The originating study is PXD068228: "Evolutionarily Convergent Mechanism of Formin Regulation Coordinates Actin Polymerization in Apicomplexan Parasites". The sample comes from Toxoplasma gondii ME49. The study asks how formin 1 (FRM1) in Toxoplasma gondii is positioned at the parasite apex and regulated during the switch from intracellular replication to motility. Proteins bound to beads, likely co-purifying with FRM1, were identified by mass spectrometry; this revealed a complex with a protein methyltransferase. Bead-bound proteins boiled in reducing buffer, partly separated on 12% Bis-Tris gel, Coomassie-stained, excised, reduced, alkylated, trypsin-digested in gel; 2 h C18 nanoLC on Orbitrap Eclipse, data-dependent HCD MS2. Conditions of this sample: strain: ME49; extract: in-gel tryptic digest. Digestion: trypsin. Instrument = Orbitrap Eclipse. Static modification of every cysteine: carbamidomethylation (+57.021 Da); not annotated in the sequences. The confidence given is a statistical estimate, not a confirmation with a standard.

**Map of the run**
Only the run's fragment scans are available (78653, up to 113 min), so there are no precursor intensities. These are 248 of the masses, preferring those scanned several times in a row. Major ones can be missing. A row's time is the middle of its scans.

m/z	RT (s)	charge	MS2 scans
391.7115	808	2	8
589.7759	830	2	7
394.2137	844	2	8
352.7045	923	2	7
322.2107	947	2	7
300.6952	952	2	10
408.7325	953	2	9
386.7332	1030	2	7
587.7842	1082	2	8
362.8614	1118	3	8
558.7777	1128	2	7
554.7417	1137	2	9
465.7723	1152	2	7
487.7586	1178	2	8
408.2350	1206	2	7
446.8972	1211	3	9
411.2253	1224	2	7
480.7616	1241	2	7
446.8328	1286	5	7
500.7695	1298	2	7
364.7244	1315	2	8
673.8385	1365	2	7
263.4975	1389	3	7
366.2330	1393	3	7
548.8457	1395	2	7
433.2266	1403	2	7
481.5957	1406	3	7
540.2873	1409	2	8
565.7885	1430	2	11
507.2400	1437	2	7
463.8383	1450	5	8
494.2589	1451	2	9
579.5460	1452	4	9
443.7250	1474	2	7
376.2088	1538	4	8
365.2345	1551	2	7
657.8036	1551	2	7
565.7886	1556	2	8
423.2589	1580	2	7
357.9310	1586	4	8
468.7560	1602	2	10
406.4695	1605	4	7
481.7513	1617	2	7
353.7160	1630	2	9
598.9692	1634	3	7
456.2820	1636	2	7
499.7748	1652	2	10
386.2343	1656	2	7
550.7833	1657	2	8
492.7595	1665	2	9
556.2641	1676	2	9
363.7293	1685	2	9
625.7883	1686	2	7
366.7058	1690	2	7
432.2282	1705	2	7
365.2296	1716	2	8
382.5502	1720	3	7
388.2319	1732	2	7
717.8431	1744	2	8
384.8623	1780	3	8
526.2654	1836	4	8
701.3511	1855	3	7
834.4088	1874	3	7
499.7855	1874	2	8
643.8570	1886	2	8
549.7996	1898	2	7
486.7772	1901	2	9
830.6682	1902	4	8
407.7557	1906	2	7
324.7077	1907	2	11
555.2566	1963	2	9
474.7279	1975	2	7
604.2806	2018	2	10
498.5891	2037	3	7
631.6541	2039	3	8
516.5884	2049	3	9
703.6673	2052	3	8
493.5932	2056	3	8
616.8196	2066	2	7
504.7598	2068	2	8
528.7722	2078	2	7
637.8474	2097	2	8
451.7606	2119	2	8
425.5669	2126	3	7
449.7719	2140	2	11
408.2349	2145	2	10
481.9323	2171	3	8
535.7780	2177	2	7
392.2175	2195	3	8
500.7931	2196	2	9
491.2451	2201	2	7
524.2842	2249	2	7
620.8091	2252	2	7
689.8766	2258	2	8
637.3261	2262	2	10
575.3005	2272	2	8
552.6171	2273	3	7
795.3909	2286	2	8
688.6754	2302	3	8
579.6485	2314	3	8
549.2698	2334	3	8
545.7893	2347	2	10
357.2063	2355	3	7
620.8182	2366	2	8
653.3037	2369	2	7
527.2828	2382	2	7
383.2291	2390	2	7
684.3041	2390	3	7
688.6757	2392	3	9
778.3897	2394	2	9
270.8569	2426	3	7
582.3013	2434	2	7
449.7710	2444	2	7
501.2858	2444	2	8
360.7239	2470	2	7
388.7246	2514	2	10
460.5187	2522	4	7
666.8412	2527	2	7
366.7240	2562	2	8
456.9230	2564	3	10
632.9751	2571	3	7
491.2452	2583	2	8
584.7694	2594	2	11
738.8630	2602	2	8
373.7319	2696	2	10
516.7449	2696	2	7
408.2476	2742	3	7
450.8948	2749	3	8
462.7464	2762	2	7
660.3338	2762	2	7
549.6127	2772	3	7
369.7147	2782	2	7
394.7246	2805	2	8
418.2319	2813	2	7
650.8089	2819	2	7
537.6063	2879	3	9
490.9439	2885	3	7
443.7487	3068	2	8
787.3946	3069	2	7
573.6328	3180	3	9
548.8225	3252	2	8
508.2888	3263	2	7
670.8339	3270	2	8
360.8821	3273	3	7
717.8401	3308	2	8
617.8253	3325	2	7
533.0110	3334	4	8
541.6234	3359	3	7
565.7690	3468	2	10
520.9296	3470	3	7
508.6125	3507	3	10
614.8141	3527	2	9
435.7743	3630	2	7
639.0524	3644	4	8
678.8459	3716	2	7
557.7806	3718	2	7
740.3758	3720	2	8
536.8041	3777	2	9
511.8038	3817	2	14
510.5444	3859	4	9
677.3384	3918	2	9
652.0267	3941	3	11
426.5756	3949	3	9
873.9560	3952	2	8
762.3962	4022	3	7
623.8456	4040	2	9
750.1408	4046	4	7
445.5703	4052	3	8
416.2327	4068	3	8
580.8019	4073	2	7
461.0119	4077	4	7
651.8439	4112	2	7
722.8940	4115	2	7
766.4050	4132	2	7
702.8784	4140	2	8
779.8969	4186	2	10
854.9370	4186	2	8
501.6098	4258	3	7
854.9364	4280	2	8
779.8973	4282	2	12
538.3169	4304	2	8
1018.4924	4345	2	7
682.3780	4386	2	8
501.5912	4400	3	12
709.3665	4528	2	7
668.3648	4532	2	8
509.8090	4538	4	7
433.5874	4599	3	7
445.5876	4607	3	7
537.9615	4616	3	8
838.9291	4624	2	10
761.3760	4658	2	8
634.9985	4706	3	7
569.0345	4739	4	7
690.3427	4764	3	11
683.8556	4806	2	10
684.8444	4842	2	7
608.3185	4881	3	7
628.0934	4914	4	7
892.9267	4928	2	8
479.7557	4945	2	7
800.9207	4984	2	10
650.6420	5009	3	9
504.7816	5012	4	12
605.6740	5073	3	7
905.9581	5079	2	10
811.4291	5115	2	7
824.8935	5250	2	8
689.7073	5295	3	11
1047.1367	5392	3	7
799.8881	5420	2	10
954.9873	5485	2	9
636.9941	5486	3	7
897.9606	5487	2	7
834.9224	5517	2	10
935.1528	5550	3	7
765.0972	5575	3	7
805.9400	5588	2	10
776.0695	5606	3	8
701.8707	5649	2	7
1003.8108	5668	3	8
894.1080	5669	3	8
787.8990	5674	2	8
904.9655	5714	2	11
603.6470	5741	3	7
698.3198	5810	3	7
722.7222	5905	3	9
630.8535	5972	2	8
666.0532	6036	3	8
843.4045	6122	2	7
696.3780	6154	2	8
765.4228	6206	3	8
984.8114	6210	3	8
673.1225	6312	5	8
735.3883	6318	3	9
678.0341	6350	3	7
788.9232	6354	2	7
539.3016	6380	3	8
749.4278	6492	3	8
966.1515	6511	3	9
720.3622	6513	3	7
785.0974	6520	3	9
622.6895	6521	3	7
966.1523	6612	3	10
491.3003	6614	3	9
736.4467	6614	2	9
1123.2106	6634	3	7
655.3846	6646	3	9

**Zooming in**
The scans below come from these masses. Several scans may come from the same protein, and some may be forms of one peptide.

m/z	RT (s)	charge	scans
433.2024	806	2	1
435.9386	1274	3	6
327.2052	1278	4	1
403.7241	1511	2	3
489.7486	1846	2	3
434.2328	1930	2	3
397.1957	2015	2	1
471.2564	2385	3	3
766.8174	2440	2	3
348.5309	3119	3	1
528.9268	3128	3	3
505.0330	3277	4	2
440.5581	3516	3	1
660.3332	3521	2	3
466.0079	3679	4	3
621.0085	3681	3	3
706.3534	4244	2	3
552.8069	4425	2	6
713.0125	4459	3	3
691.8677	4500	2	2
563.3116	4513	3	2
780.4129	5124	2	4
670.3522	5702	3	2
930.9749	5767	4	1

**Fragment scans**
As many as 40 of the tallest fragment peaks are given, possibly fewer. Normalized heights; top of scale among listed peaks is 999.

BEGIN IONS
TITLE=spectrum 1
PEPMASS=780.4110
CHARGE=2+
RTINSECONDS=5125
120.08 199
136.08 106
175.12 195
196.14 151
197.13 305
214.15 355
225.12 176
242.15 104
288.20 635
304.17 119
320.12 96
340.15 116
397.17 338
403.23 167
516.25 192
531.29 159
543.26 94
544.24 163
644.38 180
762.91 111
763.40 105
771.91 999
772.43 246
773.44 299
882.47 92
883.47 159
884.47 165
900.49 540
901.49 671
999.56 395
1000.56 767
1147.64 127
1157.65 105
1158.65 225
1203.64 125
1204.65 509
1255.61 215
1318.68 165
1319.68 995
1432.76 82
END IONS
Peptide: QLDGFVQQIQDLR
Reliability: 99%
Identified fragments: 288.20 = y2; 900.49 = y7; 999.56 = y8; 214.15 = a2; 397.17 = b4-NH3; 772.43 = y6; 120.08 = imm. F; 175.12 = y1; 644.38 = y5; 225.12 = b2-NH3; 403.23 = y3; 1318.68 = y11; 884.47 = y7-NH3 13C; 544.24 = b5-NH3; 883.47 = y7-NH3; 531.29 = y4; 1203.64 = y10; 304.17 = int(GFV); 340.15 = b3-NH3; 242.15 = b2; 320.12 = int(DGF); 543.26 = b5-H2O; 882.47 = y7-H2O

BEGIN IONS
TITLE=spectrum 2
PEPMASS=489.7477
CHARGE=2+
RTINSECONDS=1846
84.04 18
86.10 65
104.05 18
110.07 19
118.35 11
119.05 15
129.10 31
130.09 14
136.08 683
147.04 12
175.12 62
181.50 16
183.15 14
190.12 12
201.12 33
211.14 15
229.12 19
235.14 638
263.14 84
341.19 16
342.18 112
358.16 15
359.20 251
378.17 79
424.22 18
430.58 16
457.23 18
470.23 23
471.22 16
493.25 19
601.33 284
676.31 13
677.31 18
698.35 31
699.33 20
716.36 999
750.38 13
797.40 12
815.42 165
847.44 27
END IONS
Peptide: YVDLEPSR
Reliability: 99%
Identified fragments: 716.36 = y6; 136.08 = imm. Y; 235.14 = a2; 601.33 = y5; 359.20 = y3; 815.42 = y7; 342.18 = y3-NH3; 263.14 = b2; 378.17 = b3; 86.10 = imm. L/I; 175.12 = y1; 201.12 = int(DL-CO); 698.35 = y6-H2O; 470.23 = y4-H2O; 229.12 = int(DL); 457.23 = int(VDLE); 84.04 = imm. E-H2O; 341.19 = y3-H2O; 471.22 = y4-NH3

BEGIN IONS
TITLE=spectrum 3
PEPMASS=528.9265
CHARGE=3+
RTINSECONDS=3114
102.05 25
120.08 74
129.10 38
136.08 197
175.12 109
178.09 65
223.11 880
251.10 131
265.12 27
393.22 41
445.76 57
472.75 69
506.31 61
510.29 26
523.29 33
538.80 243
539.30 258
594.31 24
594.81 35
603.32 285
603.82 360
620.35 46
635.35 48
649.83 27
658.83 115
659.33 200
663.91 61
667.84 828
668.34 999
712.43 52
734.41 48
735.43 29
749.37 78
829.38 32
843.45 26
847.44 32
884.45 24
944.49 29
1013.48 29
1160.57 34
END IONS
Peptide: SYEEGERVEIAFR
Reliability: 99%
Identified fragments: 668.34 = y11²⁺ 13C; 223.11 = a2; 667.84 = y11²⁺; 603.82 = y10²⁺ 13C; 603.32 = y10²⁺; 539.30 = y9²⁺ 13C; 538.80 = y9²⁺; 659.33 = y11-NH3²⁺; 136.08 = imm. Y; 251.10 = b2; 658.83 = y11-H2O²⁺; 175.12 = y1; 749.37 = y12²⁺; 120.08 = imm. F; 506.31 = y4; 445.76 = y7²⁺; 635.35 = y5; 734.41 = y6; 393.22 = y3; 594.81 = y10-NH3²⁺; 510.29 = y8²⁺; 102.05 = imm. E; 594.31 = y10-H2O²⁺

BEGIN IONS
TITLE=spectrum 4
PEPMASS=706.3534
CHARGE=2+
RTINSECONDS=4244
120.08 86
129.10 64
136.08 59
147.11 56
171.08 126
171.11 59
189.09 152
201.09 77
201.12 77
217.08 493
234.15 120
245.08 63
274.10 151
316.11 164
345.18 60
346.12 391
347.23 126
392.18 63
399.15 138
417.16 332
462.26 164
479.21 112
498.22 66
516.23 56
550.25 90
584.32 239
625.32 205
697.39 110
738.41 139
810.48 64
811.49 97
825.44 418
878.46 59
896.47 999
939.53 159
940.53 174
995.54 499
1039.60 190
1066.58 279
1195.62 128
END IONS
Peptide: TDEAVASLYDLSK
Reliability: 99%
Identified fragments: 896.47 = y8; 995.54 = y9; 217.08 = b2; 825.44 = y7; 346.12 = b3; 417.16 = b4; 1066.58 = y10; 625.32 = y5; 316.11 = int(DEA); 462.26 = y4; 189.09 = a2; 738.41 = y6; 399.15 = b4-H2O; 1195.62 = y11; 347.23 = y3; 234.15 = y2; 479.21 = int(SLYD); 201.09 = int(EA); 201.12 = int(SL); 498.22 = b5-H2O; 129.10 = y1-H2O; 245.08 = int(DE); 392.18 = int(LYD); 171.11 = int(AV); 136.08 = imm. Y; 878.46 = y8-H2O; 516.23 = b5; 147.11 = y1

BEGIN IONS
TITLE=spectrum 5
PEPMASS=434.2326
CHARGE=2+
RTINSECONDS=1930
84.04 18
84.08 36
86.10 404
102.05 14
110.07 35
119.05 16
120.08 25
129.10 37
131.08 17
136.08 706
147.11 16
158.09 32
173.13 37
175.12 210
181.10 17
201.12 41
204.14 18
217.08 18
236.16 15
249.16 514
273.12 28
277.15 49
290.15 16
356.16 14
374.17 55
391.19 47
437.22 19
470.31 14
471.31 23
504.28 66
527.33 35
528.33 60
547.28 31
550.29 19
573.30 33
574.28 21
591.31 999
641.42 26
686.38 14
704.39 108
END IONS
Peptide: YISLTDR
Reliability: 99%
Identified fragments: 591.31 = y5; 136.08 = imm. Y; 249.16 = a2; 86.10 = imm. L/I; 175.12 = y1; 704.39 = y6; 504.28 = y4; 374.17 = y3-NH3; 277.15 = b2; 391.19 = y3; 201.12 = int(IS); 173.13 = int(IS-CO); 573.30 = y5-H2O; 158.09 = y1-NH3; 273.12 = y2-NH3; 574.28 = y5-NH3; 217.08 = int(TD); 290.15 = y2; 686.38 = y6-H2O

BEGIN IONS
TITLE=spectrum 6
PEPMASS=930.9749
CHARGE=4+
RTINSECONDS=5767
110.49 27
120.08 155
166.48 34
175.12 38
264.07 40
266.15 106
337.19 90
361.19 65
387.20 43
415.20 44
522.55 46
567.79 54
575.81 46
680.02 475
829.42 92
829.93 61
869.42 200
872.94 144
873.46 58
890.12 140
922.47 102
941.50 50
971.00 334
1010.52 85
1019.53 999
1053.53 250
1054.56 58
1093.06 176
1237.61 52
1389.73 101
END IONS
Peptide: LAPGPYPASAGAPPAAFFPPVSPLLQPPHENRDEGR
Reliability: 90%
Identified fragments: 1019.53 = y18²⁺; 680.02 = y18³⁺; 971.00 = y17²⁺; 1053.53 = b12; 1093.06 = y19²⁺; 120.08 = imm. F; 872.94 = y15²⁺; 890.12 = y24³⁺; 266.15 = int(APP); 922.47 = y16²⁺; 1389.73 = b16; 829.42 = y14²⁺; 337.19 = int(APPA); 1010.52 = y18-H2O²⁺; 361.19 = y3; 1237.61 = y22²⁺; 387.20 = int(PAAF); 175.12 = y1

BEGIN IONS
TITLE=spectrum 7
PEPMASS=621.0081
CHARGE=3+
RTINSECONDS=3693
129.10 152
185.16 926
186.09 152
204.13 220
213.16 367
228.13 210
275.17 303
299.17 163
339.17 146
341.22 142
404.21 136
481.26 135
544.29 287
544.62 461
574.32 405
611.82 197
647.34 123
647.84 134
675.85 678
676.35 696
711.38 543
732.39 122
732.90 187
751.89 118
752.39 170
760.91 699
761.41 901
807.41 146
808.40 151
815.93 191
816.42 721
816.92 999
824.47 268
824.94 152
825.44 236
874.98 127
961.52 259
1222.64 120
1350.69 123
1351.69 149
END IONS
Peptide: IVQGIGANFHIHGLEAGK
Reliability: 99%
Identified fragments: 816.92 = y16-NH3²⁺ 13C; 185.16 = a2; 761.41 = y15²⁺ 13C; 816.42 = y16-NH3²⁺; 760.91 = y15²⁺; 676.35 = y13²⁺ 13C; 675.85 = y13²⁺; 711.38 = y7; 574.32 = y6; 213.16 = b2; 275.17 = y3; 824.47 = y8; 961.52 = y9; 825.44 = y16²⁺ 13C; 204.13 = y2; 228.13 = int(VQ); 611.82 = y11²⁺; 815.93 = y16-H2O²⁺; 732.90 = y14²⁺ 13C; 752.39 = y15-NH3²⁺; 299.17 = int(QGI); 186.09 = int(QG); 824.94 = y16²⁺; 129.10 = y1-H2O; 1351.69 = y13 13C; 341.22 = b3; 404.21 = y4; 481.26 = y9²⁺; 647.84 = y12²⁺ 13C; 647.34 = y12²⁺; 1350.69 = y13; 732.39 = y14²⁺; 1222.64 = y11; 751.89 = y15-H2O²⁺

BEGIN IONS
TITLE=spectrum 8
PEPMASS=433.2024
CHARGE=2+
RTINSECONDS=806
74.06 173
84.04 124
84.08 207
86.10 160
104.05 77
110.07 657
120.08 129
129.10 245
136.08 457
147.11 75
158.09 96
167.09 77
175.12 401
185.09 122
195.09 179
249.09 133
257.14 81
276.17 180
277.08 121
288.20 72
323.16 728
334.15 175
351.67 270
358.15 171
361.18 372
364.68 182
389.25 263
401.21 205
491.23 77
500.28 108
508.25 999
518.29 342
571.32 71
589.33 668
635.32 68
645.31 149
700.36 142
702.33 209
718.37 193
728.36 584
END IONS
Peptide: not identified

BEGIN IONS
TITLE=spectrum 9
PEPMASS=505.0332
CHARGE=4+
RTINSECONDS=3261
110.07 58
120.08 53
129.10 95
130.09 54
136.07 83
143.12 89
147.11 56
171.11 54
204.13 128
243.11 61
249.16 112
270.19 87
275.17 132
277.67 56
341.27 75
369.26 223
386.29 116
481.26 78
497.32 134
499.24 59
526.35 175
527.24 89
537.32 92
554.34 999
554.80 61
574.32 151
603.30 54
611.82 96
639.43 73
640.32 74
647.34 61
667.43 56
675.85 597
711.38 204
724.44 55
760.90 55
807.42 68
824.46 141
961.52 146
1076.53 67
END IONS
Compared with scan 7, this peptide measures about 156.10 Da heavier. The peaks in common include that scan's y7, y8, y9, y9²⁺, y11²⁺, y12²⁺, y13²⁺ and y15²⁺. Shifted by that mass: scan 7's b2 to 369.26 (b3 here), b3 to 497.32 (b4 here).
Peptide: RIVQGIGANFHIHGLEAGK
Reliability: 99%
Identified fragments: 554.34 = b5; 675.85 = y13²⁺; 369.26 = b3; 711.38 = y7; 526.35 = a5; 574.32 = y6; 961.52 = y9; 824.46 = y8; 497.32 = b4; 275.17 = y3; 204.13 = y2; 249.16 = b4²⁺; 611.82 = y11²⁺; 129.10 = y1-H2O; 537.32 = b5-NH3; 143.12 = int(GI-CO); 270.19 = b2; 481.26 = y9²⁺; 341.27 = a3; 639.43 = a6; 647.34 = y12²⁺; 243.11 = int(GAN); 554.80 = y10²⁺; 110.07 = imm. H; 277.67 = b5²⁺; 667.43 = b6; 147.11 = y1; 760.90 = y15²⁺; 724.44 = b7; 130.09 = y1-NH3; 171.11 = int(GI); 603.30 = y11-NH3²⁺; 120.08 = imm. F

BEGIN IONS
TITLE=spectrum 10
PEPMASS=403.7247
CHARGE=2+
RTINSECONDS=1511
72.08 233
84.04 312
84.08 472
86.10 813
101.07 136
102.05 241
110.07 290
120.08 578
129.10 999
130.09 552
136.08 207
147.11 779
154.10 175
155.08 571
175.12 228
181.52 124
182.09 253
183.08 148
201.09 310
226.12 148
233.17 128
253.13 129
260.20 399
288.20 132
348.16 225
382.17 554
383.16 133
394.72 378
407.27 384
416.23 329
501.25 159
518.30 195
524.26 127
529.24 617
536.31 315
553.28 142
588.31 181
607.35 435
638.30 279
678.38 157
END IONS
Peptide: QAAEFLK
Reliability: 99%
Identified fragments: 129.10 = y1-H2O; 86.10 = imm. L/I; 147.11 = y1; 529.24 = b5-H2O; 120.08 = imm. F; 382.17 = b4-H2O; 130.09 = y1-NH3; 84.08 = imm. K-NH3; 607.35 = y5; 260.20 = y2; 407.27 = y3; 394.72 = prec-H2O²⁺; 536.31 = y4; 84.04 = imm. E-H2O; 201.09 = int(AE); 182.09 = b2-H2O; 102.05 = imm. E; 348.16 = int(AEF); 518.30 = y4-H2O; 678.38 = y6; 183.08 = b2-NH3; 101.07 = a1; 383.16 = b4-NH3; 253.13 = b3-H2O

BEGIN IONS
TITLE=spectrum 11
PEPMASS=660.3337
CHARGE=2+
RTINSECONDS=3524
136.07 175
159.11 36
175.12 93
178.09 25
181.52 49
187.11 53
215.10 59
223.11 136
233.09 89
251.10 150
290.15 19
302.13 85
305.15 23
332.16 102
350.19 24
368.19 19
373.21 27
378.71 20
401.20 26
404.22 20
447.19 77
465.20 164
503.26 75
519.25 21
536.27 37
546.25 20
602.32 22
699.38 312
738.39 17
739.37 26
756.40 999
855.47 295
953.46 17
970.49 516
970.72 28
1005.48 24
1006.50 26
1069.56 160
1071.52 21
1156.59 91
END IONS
Peptide: YSVDVGPVNVDR
Reliability: 99%
Identified fragments: 756.40 = y7; 970.49 = y9; 699.38 = y6; 855.47 = y8; 136.07 = imm. Y; 465.20 = b4; 1069.56 = y10; 251.10 = b2; 223.11 = a2; 332.16 = b3-H2O; 175.12 = y1; 1156.59 = y11; 233.09 = b2-H2O; 302.13 = int(SVD); 447.19 = b4-H2O; 503.26 = y4; 215.10 = int(VD); 187.11 = int(SV); 159.11 = int(SV-CO); 739.37 = y7-NH3; 401.20 = int(SVDV); 350.19 = y6²⁺; 602.32 = y5; 378.71 = y7²⁺; 546.25 = b5-H2O; 368.19 = int(GPVN); 290.15 = y2; 953.46 = y9-NH3; 738.39 = y7-H2O

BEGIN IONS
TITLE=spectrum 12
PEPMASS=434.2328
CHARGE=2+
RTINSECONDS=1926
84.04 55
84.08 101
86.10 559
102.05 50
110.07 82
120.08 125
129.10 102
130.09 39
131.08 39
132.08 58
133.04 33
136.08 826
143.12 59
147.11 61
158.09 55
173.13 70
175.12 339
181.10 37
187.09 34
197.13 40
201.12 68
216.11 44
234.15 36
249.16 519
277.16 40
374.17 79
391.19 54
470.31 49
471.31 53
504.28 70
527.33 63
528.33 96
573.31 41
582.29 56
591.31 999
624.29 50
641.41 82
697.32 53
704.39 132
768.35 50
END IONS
Same precursor as scan 5 and at about the same time. The peaks in common include scan 5's b2, y1, y3, y4, y5 and y6.
Peptide: YISLTDR
Reliability: 99%
Identified fragments: 591.31 = y5; 136.08 = imm. Y; 86.10 = imm. L/I; 249.16 = a2; 175.12 = y1; 704.39 = y6; 374.17 = y3-NH3; 504.28 = y4; 173.13 = int(IS-CO); 201.12 = int(IS); 158.09 = y1-NH3; 391.19 = y3; 277.16 = b2

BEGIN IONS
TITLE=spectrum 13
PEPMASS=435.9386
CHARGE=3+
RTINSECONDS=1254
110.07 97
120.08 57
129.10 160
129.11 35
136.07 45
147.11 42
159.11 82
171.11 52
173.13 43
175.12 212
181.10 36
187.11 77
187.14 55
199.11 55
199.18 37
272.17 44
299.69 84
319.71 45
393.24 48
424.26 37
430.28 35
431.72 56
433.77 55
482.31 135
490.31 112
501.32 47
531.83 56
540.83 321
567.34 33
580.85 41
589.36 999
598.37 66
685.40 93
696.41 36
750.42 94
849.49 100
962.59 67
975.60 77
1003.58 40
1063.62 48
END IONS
Peptide: KPTIVERPPIR
Reliability: 99%
Identified fragments: 589.36 = y10²⁺; 540.83 = y9²⁺; 175.12 = y1; 482.31 = y4; 490.31 = y8²⁺; 849.49 = y7-NH3; 750.42 = y6-NH3; 962.59 = y8-NH3; 531.83 = y9-H2O²⁺; 433.77 = y7²⁺; 199.11 = int(PT); 171.11 = int(PT-CO); 393.24 = y10³⁺; 1063.62 = y9-NH3; 319.71 = y5²⁺; 580.85 = y10-NH3²⁺; 696.41 = int(PTIVER); 181.10 = int(PT-H2O)
Looks chimeric with: SVSPAGVVR (2+, m/z 436.25): 187.11 = b2; 430.28 = y4; 501.32 = y5; 598.37 = y6; 685.40 = y7

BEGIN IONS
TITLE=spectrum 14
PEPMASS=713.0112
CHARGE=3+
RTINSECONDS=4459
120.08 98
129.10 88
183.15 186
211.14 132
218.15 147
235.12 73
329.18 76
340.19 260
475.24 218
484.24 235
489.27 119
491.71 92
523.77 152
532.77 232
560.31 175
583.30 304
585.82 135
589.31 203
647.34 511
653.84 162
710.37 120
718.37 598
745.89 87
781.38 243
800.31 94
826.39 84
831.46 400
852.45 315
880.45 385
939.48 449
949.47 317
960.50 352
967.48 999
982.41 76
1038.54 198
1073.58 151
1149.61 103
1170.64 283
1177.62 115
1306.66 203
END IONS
Peptide: NPEADDSALSVVLQDPHMAK
Reliability: 90%
Identified fragments: 939.48 = y8; 583.30 = y5; 1038.54 = y9; 560.31 = y10-H2O²⁺; 218.15 = y2; 800.31 = b8; 129.10 = y1-H2O; 826.39 = y7; 982.41 = b10-H2O; 235.12 = y4-NH3²⁺
Looks chimeric with: RPPVCGGGVSPLELASAAAEAK (3+, m/z 713.04): 489.27 = y5; 647.34 = y7; 718.37 = y8; 781.38 = b8; 831.46 = y9; 880.45 = b9; 960.50 = y10; 967.48 = b10; 1073.58 = y11; 1170.64 = y12; 1177.62 = b12; 1306.66 = b13

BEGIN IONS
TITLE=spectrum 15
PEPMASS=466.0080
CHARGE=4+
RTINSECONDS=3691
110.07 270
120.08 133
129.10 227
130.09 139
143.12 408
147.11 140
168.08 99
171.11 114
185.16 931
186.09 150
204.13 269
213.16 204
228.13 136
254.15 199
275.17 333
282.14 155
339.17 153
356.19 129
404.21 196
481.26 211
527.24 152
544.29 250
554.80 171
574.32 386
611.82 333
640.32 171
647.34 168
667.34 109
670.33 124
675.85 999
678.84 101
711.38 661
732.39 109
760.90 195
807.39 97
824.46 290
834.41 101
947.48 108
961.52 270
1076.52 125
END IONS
Same neutral mass as scan 7, in a different charge state and at about the same time. The peaks in common include scan 7's y8, y9, y9²⁺, y11²⁺, y12²⁺, y13²⁺, y14²⁺ and y15²⁺.
Peptide: IVQGIGANFHIHGLEAGK
Reliability: 99%
Identified fragments: 675.85 = y13²⁺; 185.16 = a2; 711.38 = y7; 143.12 = int(GI-CO); 574.32 = y6; 275.17 = y3; 611.82 = y11²⁺; 824.46 = y8; 110.07 = imm. H; 961.52 = y9; 204.13 = y2; 129.10 = y1-H2O; 481.26 = y9²⁺; 213.16 = b2; 404.21 = y4; 760.90 = y15²⁺; 554.80 = y10²⁺; 647.34 = y12²⁺; 186.09 = int(QG); 147.11 = y1; 130.09 = y1-NH3; 228.13 = int(VQ); 120.08 = imm. F; 356.19 = y7²⁺; 171.11 = int(GI); 732.39 = y14²⁺; 667.34 = y13-NH3²⁺

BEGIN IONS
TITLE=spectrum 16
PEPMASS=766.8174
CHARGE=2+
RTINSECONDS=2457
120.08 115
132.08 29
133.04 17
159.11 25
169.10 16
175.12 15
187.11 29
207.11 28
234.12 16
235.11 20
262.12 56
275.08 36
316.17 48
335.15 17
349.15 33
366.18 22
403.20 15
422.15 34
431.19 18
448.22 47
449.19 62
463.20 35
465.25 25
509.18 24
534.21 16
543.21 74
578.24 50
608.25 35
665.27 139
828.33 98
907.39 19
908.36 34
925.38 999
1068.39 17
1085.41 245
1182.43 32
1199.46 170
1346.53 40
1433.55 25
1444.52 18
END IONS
Peptide: VSFNCPYSENCR
Reliability: 99%
Identified fragments: 925.38 = y7; 1085.41 = y8; 1199.46 = y9; 665.27 = y5; 120.08 = imm. F; 828.33 = y6; 543.21 = y8²⁺; 449.19 = y3; 262.12 = int(FN); 578.24 = y4; 316.17 = b3-H2O; 448.22 = b4; 1346.53 = y10; 275.08 = int(NC); 463.20 = y7²⁺; 608.25 = b5; 422.15 = int(FNC); 908.36 = y7-NH3; 349.15 = int(SFN); 1182.43 = y9-NH3; 187.11 = b2; 207.11 = int(SF-CO); 1433.55 = y11; 159.11 = a2; 509.18 = int(SFNC); 235.11 = int(SF); 431.19 = b4-NH3; 133.04 = imm. C(cam); 335.15 = y2; 1068.39 = y8-NH3; 169.10 = b2-H2O; 534.21 = y8-H2O²⁺; 234.12 = int(FN-CO); 175.12 = y1

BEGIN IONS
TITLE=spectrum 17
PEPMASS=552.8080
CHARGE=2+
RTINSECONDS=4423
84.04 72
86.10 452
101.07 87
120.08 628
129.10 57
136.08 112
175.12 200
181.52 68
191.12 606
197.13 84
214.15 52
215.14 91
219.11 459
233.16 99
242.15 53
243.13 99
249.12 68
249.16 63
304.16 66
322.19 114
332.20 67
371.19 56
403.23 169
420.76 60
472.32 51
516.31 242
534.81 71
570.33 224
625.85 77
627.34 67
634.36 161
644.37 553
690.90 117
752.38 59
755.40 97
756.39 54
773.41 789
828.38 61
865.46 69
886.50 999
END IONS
Peptide: AFLEQLVER
Reliability: 99%
Identified fragments: 886.50 = y7; 773.41 = y6; 120.08 = imm. F; 191.12 = a2; 644.37 = y5; 219.11 = b2; 86.10 = imm. L/I; 516.31 = y4; 175.12 = y1; 403.23 = y3; 243.13 = int(LE); 755.40 = y6-H2O; 215.14 = int(LE-CO); 101.07 = imm. Q; 84.04 = imm. E-H2O; 627.34 = y5-NH3; 332.20 = b3; 304.16 = y2; 371.19 = int(LEQ); 756.39 = y6-NH3; 242.15 = int(QL); 214.15 = int(QL-CO)

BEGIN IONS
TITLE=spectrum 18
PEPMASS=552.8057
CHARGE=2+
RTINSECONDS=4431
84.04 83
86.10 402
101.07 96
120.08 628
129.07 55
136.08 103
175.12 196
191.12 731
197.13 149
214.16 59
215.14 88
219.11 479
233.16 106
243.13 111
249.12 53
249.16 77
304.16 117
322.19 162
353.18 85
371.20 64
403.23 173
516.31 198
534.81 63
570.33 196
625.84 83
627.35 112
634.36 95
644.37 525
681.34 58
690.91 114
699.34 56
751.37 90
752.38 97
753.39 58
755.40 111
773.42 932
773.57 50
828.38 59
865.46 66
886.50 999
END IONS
The same precursor as scan 17 and at about the same time. Recurring here: that scan's b2, y1, y2, y3, y4, y5, y6 and y7.
Peptide: AFLEQLVER
Reliability: 99%
Identified fragments: 886.50 = y7; 773.42 = y6; 191.12 = a2; 120.08 = imm. F; 644.37 = y5; 219.11 = b2; 86.10 = imm. L/I; 516.31 = y4; 175.12 = y1; 403.23 = y3; 304.16 = y2; 627.35 = y5-NH3; 243.13 = int(LE); 755.40 = y6-H2O; 101.07 = imm. Q; 215.14 = int(LE-CO); 353.18 = int(LEQ-H2O); 84.04 = imm. E-H2O; 371.20 = int(LEQ)

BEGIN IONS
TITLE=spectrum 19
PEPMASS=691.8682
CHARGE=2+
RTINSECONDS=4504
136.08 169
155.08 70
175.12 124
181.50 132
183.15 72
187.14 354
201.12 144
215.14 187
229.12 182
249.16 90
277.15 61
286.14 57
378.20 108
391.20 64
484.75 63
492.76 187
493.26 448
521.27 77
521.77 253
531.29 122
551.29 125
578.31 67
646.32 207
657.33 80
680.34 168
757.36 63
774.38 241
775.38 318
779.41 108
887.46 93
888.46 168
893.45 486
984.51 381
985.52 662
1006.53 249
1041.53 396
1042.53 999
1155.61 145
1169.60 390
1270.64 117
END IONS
Peptide: LDIGPLQDNLER
Reliability: 99%
Identified fragments: 1041.53 = y9; 984.51 = y8; 774.38 = y6; 646.32 = y5; 492.76 = y8²⁺; 229.12 = b2; 201.12 = a2; 175.12 = y1; 531.29 = y4; 887.46 = y7; 521.27 = y9²⁺; 757.36 = y6-NH3; 286.14 = int(DIG)

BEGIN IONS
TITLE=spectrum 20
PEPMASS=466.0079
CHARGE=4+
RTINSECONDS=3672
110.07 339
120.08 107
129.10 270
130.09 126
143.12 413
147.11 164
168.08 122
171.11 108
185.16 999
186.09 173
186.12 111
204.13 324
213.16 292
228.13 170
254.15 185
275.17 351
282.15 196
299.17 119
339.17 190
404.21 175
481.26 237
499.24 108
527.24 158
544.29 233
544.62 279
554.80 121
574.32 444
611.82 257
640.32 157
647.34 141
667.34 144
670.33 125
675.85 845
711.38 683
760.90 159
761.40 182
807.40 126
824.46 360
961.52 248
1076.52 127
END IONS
The same neutral mass as scan 7, in a different charge state and at about the same time. The peaks in common include that scan's y7, y8, y9, y9²⁺, y11²⁺, y12²⁺, y13²⁺ and y15²⁺.
Peptide: IVQGIGANFHIHGLEAGK
Reliability: 99%
Identified fragments: 185.16 = a2; 675.85 = y13²⁺; 711.38 = y7; 574.32 = y6; 143.12 = int(GI-CO); 824.46 = y8; 275.17 = y3; 110.07 = imm. H; 204.13 = y2; 213.16 = b2; 129.10 = y1-H2O; 611.82 = y11²⁺; 961.52 = y9; 481.26 = y9²⁺; 761.40 = y15²⁺ 13C; 404.21 = y4; 186.09 = int(QG); 228.13 = int(VQ); 147.11 = y1; 760.90 = y15²⁺; 667.34 = y13-NH3²⁺; 647.34 = y12²⁺; 130.09 = y1-NH3; 554.80 = y10²⁺; 299.17 = int(QGI); 186.12 = y2-H2O; 171.11 = int(GI); 120.08 = imm. F

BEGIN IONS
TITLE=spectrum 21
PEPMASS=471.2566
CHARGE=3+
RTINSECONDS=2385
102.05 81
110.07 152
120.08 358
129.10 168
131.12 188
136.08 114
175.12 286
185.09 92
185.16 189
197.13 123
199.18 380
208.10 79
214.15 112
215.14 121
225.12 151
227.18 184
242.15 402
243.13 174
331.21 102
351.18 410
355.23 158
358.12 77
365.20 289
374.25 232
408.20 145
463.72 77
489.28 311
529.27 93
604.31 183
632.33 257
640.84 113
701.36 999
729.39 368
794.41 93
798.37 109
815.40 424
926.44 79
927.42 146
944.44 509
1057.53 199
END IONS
Peptide: IQLLENPDDAKR
Reliability: 99%
Identified fragments: 701.36 = y6; 944.44 = y8; 815.40 = y7; 351.18 = y6²⁺; 242.15 = b2; 199.18 = int(LL-CO); 489.28 = y4; 175.12 = y1; 374.25 = y3; 1057.53 = y9; 227.18 = int(LL); 604.31 = y5; 243.13 = int(LE); 355.23 = b3; 225.12 = b2-NH3; 927.42 = y8-NH3; 408.20 = y7²⁺; 215.14 = int(LE-CO); 640.84 = y11-H2O²⁺; 214.15 = a2; 798.37 = y7-NH3; 529.27 = y9²⁺; 102.05 = imm. E; 926.44 = y8-H2O; 463.72 = y8-H2O²⁺

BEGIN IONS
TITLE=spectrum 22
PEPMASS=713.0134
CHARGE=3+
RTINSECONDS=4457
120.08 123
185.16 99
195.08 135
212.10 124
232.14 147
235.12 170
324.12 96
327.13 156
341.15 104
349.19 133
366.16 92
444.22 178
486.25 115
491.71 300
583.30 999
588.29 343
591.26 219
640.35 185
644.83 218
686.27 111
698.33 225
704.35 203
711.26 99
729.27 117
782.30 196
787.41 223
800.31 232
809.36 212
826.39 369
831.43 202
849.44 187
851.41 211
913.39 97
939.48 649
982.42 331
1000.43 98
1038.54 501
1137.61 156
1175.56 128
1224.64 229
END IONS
Same precursor as scan 14 and at about the same time. Recurring here: that scan's b8, y5, y7, y8 and y9.
Peptide: NPEADDSALSVVLQDPHMAK
Reliability: 90%
Not ruled out: PNEADDSALSVVLQDPHMAK 5%
Identified fragments for the first candidate: 583.30 = y5; 939.48 = y8; 1038.54 = y9; 826.39 = y7; 982.42 = b10-H2O; 800.31 = b8; 1224.64 = y11; 698.33 = y6; 809.36 = y7-NH3; 782.30 = b8-H2O; 235.12 = int(PH); 1137.61 = y10; 195.08 = b2-NH3; 349.19 = y3; 212.10 = b2; 729.27 = b7; 486.25 = y4; 341.15 = b3; 711.26 = b7-H2O; 1000.43 = b10; 913.39 = b9; 324.12 = b3-NH3; 366.16 = int(PHM)

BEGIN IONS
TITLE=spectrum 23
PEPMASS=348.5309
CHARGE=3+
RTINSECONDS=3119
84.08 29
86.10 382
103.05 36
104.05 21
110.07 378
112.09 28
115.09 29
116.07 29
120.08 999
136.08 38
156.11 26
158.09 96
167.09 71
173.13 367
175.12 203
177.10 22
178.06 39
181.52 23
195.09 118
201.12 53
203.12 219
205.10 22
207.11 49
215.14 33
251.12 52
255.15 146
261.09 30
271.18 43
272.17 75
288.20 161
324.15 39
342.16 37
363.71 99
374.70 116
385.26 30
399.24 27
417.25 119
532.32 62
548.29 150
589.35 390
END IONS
Peptide: IFGHGFLPR
Reliability: 99%
Identified fragments: 120.08 = imm. F; 589.35 = y5; 86.10 = imm. L/I; 110.07 = imm. H; 175.12 = y1; 255.15 = y2-NH3; 195.09 = int(GH); 363.71 = y6²⁺; 158.09 = y1-NH3; 272.17 = y2; 167.09 = int(GH-CO); 532.32 = y4; 342.16 = int(FGH); 385.26 = y3; 112.09 = imm. R-NH3; 205.10 = int(FG); 177.10 = int(FG-CO)

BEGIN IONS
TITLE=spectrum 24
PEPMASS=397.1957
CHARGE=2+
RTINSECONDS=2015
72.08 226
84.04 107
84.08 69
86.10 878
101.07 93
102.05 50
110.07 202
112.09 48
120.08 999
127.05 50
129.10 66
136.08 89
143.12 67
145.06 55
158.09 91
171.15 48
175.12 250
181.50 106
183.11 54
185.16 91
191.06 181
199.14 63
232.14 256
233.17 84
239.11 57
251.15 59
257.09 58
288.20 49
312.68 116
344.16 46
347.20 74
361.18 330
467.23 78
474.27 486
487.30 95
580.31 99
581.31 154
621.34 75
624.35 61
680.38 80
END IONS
Peptide: DGFLEGR
Reliability: 99%
Identified fragments: 120.08 = imm. F; 86.10 = imm. L/I; 474.27 = y4; 361.18 = y3; 232.14 = y2; 175.12 = y1; 84.04 = imm. E-H2O; 158.09 = y1-NH3; 621.34 = y5; 145.06 = a2; 102.05 = imm. E; 112.09 = imm. R-NH3; 344.16 = y3-NH3

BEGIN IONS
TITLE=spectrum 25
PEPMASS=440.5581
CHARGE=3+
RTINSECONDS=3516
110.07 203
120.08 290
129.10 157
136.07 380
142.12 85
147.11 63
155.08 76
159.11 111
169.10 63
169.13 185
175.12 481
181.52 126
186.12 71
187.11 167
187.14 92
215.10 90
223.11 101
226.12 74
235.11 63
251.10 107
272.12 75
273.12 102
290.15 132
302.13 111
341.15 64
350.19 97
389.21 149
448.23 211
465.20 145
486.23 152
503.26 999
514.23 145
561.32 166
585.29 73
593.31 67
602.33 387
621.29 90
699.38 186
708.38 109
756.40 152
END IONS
Same neutral mass as scan 11, at another charge and at about the same time. Recurring here: scan 11's b4, y1, y2, y4, y5, y6, y6²⁺ and y7.
Peptide: YSVDVGPVNVDR
Reliability: 99%
Identified fragments: 503.26 = y4; 175.12 = y1; 602.33 = y5; 136.07 = imm. Y; 699.38 = y6; 187.11 = int(SV); 756.40 = y7; 486.23 = y4-NH3; 389.21 = y3; 465.20 = b4; 290.15 = y2; 159.11 = int(SV-CO); 302.13 = int(SVD); 251.10 = b2; 273.12 = y2-NH3; 223.11 = a2; 350.19 = y6²⁺; 215.10 = int(VD); 621.29 = b6; 155.08 = int(GP); 272.12 = int(DVG); 585.29 = y5-NH3; 169.10 = int(SV-H2O)

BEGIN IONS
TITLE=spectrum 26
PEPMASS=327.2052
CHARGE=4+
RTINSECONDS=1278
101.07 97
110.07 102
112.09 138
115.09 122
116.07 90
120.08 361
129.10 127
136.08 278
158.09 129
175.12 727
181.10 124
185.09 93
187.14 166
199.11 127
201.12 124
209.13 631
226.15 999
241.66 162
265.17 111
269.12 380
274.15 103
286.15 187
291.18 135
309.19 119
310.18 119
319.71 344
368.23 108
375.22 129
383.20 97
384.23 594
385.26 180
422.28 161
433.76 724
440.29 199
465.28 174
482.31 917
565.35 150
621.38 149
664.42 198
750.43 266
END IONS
The same neutral mass as scan 13, at another charge and at about the same time. Recurring here: scan 13's y1, y4, y5²⁺ and y7²⁺.
Peptide: KPTIVERPPIR
Reliability: 99%
Identified fragments: 226.15 = b2; 482.31 = y4; 175.12 = y1; 433.76 = y7²⁺; 209.13 = b2-NH3; 384.23 = y6²⁺; 319.71 = y5²⁺; 750.43 = y6-NH3; 440.29 = b4; 286.15 = int(ER); 385.26 = y3; 465.28 = y4-NH3; 241.66 = y4²⁺; 422.28 = b4-H2O; 621.38 = y5-NH3; 112.09 = imm. R-NH3; 158.09 = y1-NH3; 375.22 = y6-H2O²⁺; 199.11 = int(PT); 181.10 = int(PT-H2O); 310.18 = b3-NH3; 309.19 = b3-H2O; 368.23 = y3-NH3; 383.20 = int(ERP)

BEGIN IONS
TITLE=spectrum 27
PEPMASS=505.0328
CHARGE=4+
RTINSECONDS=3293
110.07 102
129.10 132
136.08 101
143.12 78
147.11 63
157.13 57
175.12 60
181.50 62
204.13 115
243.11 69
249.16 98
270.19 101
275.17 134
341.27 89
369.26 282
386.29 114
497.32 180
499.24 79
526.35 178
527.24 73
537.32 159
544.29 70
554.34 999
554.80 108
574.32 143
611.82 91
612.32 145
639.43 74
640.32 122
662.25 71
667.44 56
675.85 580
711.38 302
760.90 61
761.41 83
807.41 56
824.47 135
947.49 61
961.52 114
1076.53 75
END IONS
Same precursor as scan 9. The peaks in common include that scan's y6, y7, y8, y9, y10²⁺, y11²⁺, y13²⁺ and y15²⁺.
Peptide: RIVQGIGANFHIHGLEAGK
Reliability: 99%
Identified fragments: 554.34 = b5; 675.85 = y13²⁺; 711.38 = y7; 369.26 = b3; 497.32 = b4; 526.35 = a5; 537.32 = b5-NH3; 574.32 = y6; 824.47 = y8; 275.17 = y3; 129.10 = y1-H2O; 204.13 = y2; 961.52 = y9; 554.80 = y10²⁺; 110.07 = imm. H; 270.19 = b2; 249.16 = b4²⁺; 611.82 = y11²⁺; 341.27 = a3; 761.41 = y15²⁺ 13C; 243.11 = int(GAN); 147.11 = y1; 760.90 = y15²⁺

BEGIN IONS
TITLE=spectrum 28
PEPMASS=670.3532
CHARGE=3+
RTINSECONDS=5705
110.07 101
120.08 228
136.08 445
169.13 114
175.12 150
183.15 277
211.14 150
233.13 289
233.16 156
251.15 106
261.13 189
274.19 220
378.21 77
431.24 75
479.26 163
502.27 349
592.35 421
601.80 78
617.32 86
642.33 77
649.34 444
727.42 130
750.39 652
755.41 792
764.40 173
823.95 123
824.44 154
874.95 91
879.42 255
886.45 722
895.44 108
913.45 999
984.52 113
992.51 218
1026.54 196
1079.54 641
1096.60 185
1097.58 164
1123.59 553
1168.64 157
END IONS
Peptide: HLEVLYMPIYTFAQQR
Reliability: 90%
Identified fragments: 913.45 = y7; 755.41 = b6; 886.45 = b7; 750.39 = y6; 1123.59 = y9; 136.08 = imm. Y; 649.34 = y5; 592.35 = b5; 502.27 = y4; 183.15 = int(PI-CO); 120.08 = imm. F; 1026.54 = y8; 1096.60 = b9; 479.26 = b4; 175.12 = y1; 211.14 = int(PI); 727.42 = a6; 895.44 = y7-H2O; 251.15 = b2; 110.07 = imm. H; 378.21 = b6²⁺; 431.24 = y3

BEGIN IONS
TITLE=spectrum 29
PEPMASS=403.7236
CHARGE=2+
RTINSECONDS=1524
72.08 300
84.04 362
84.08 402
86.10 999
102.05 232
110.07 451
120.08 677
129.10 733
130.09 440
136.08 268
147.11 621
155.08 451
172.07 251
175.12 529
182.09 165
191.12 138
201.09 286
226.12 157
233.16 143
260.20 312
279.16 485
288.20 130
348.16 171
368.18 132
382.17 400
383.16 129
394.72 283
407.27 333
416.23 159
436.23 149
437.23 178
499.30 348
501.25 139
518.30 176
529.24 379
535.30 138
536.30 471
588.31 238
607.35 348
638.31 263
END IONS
Same precursor as scan 10 and at about the same time. Shared peaks include scan 10's y1, y2, y3, y4 and y5.
Peptide: QAAEFLK
Reliability: 99%
Identified fragments: 86.10 = imm. L/I; 129.10 = y1-H2O; 120.08 = imm. F; 147.11 = y1; 536.30 = y4; 130.09 = y1-NH3; 84.08 = imm. K-NH3; 382.17 = b4-H2O; 529.24 = b5-H2O; 84.04 = imm. E-H2O; 607.35 = y5; 407.27 = y3; 260.20 = y2; 201.09 = int(AE); 394.72 = prec-H2O²⁺; 102.05 = imm. E; 518.30 = y4-H2O; 348.16 = int(AEF); 182.09 = b2-H2O; 383.16 = b4-NH3

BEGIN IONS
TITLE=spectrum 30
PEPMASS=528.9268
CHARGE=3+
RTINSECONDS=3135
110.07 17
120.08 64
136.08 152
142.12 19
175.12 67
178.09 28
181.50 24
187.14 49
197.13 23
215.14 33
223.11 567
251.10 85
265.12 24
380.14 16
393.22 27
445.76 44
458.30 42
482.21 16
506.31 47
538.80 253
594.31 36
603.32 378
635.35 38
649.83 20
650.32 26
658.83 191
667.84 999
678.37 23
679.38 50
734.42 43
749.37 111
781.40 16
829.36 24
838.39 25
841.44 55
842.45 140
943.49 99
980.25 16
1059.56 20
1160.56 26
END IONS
Same precursor as scan 3 and at about the same time. The peaks in common include scan 3's y4, y5, y6, y7²⁺, y9²⁺, y10²⁺, y11²⁺ and y12²⁺.
Peptide: SYEEGERVEIAFR
Reliability: 99%
Identified fragments: 667.84 = y11²⁺; 223.11 = a2; 603.32 = y10²⁺; 538.80 = y9²⁺; 658.83 = y11-H2O²⁺; 136.08 = imm. Y; 749.37 = y12²⁺; 251.10 = b2; 175.12 = y1; 120.08 = imm. F; 506.31 = y4; 445.76 = y7²⁺; 734.42 = y6; 635.35 = y5; 594.31 = y10-H2O²⁺; 393.22 = y3; 1059.56 = y9-NH3; 380.14 = b3

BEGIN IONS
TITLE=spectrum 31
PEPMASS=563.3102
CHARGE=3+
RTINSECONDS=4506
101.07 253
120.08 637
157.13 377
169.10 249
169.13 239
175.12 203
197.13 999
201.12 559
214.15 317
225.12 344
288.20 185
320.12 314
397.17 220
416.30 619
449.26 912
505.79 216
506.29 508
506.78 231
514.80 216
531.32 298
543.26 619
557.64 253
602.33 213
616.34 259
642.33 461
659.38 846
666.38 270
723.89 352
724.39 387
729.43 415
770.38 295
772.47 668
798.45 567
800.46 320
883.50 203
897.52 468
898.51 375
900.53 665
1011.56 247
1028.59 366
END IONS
Against scan 1, this peptide measures about 128.10 Da heavier. Moved by the same mass: that scan's y2 to 416.30 (y3 here), y3 to 531.32 (y4 here), y4 to 659.38 (y5 here), y5 to 772.47 (y6 here), y6 to 900.53 (y7 here).
Peptide: QLDGFVQQIQDLRK
Reliability: 99%
Identified fragments: 659.38 = y5; 772.47 = y6; 900.53 = y7; 120.08 = imm. F; 416.30 = y3; 543.26 = b5-H2O; 642.33 = b6-H2O; 724.39 = y12²⁺ 13C; 1028.59 = y8; 723.89 = y12²⁺; 225.12 = b2-NH3; 214.15 = a2; 320.12 = int(DGF); 531.32 = y4; 770.38 = b7-H2O; 666.38 = y11²⁺; 101.07 = a1; 1011.56 = y8-NH3; 397.17 = b4-NH3; 514.80 = y8²⁺; 505.79 = y8-H2O²⁺; 883.50 = y7-NH3

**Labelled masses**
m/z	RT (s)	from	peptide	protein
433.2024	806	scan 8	unknown	-
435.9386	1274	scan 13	KPTIVERPPIR	Uncharacterized protein (A0A125YQL5)
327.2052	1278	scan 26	KPTIVERPPIR	Uncharacterized protein (A0A125YQL5)
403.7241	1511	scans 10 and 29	QAAEFLK	Kelch motif protein (A0A125YGF7)
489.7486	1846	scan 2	YVDLEPSR	Kelch motif protein (A0A125YGF7)
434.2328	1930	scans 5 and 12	YISLTDR	Kelch motif protein (A0A125YGF7)
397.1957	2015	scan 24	DGFLEGR	KH domain protein (S8EV31)
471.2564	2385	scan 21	IQLLENPDDAKR	Kelch motif protein (A0A125YGF7)
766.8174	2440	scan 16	VSFNCPYSENCR	Uncharacterized protein (A0A125YQL5)
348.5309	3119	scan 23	IFGHGFLPR	KH domain protein (S8EV31)
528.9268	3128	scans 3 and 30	SYEEGERVEIAFR	Kelch motif protein (A0A125YGF7)
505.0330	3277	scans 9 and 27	RIVQGIGANFHIHGLEAGK	Uncharacterized protein (A0A125YQL5)
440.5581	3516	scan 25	YSVDVGPVNVDR	Uncharacterized protein (A0A125YQL5)
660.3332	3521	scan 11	YSVDVGPVNVDR	Uncharacterized protein (A0A125YQL5)
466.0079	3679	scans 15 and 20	IVQGIGANFHIHGLEAGK	Uncharacterized protein (A0A125YQL5)
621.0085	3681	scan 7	IVQGIGANFHIHGLEAGK	Uncharacterized protein (A0A125YQL5)
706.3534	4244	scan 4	TDEAVASLYDLSK	Kelch motif protein (A0A125YGF7)
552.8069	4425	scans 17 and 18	AFLEQLVER	KH domain protein (S8EV31)
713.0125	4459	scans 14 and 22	NPEADDSALSVVLQDPHMAK	Kelch motif protein (A0A125YGF7)
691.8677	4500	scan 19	LDIGPLQDNLER	Kelch motif protein (A0A125YGF7)
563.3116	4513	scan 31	QLDGFVQQIQDLRK	Kelch motif protein (A0A125YGF7)
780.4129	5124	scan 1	QLDGFVQQIQDLR	Kelch motif protein (A0A125YGF7)
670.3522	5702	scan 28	HLEVLYMPIYTFAQQR	Kelch motif protein (A0A125YGF7)
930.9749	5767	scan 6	LAPGPYPASAGAPPAAFFPPVSPLLQPPHENRDEGR	KH domain protein (S8EV31)

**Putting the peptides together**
- Scans 1, 2, 3, 4, 5, 10, 12, 14, 19, 21, 22, 28, 29, 30 and 31: 11 peptides of Kelch motif protein (TGME49_319340, A0A125YGF7). These scans cover residues 101-107, 115-126, 147-162, 167-186, 191-198, 206-219, 256-262, 299-310, 322-334 and 354-366 of its 481 residues.
- Scans 6, 17, 18, 23 and 24: 4 peptides of KH domain protein (TGME49_309960, S8EV31). These scans cover residues 275-281, 502-537, 678-686 and 794-802 of its 964 residues.
- Scans 7, 9, 11, 13, 15, 16, 20, 25, 26 and 27: 5 peptides of Uncharacterized protein (TGME49_214575, A0A125YQL5). These scans cover residues 7-17, 22-33, 40-58 and 62-73 of its 92 residues.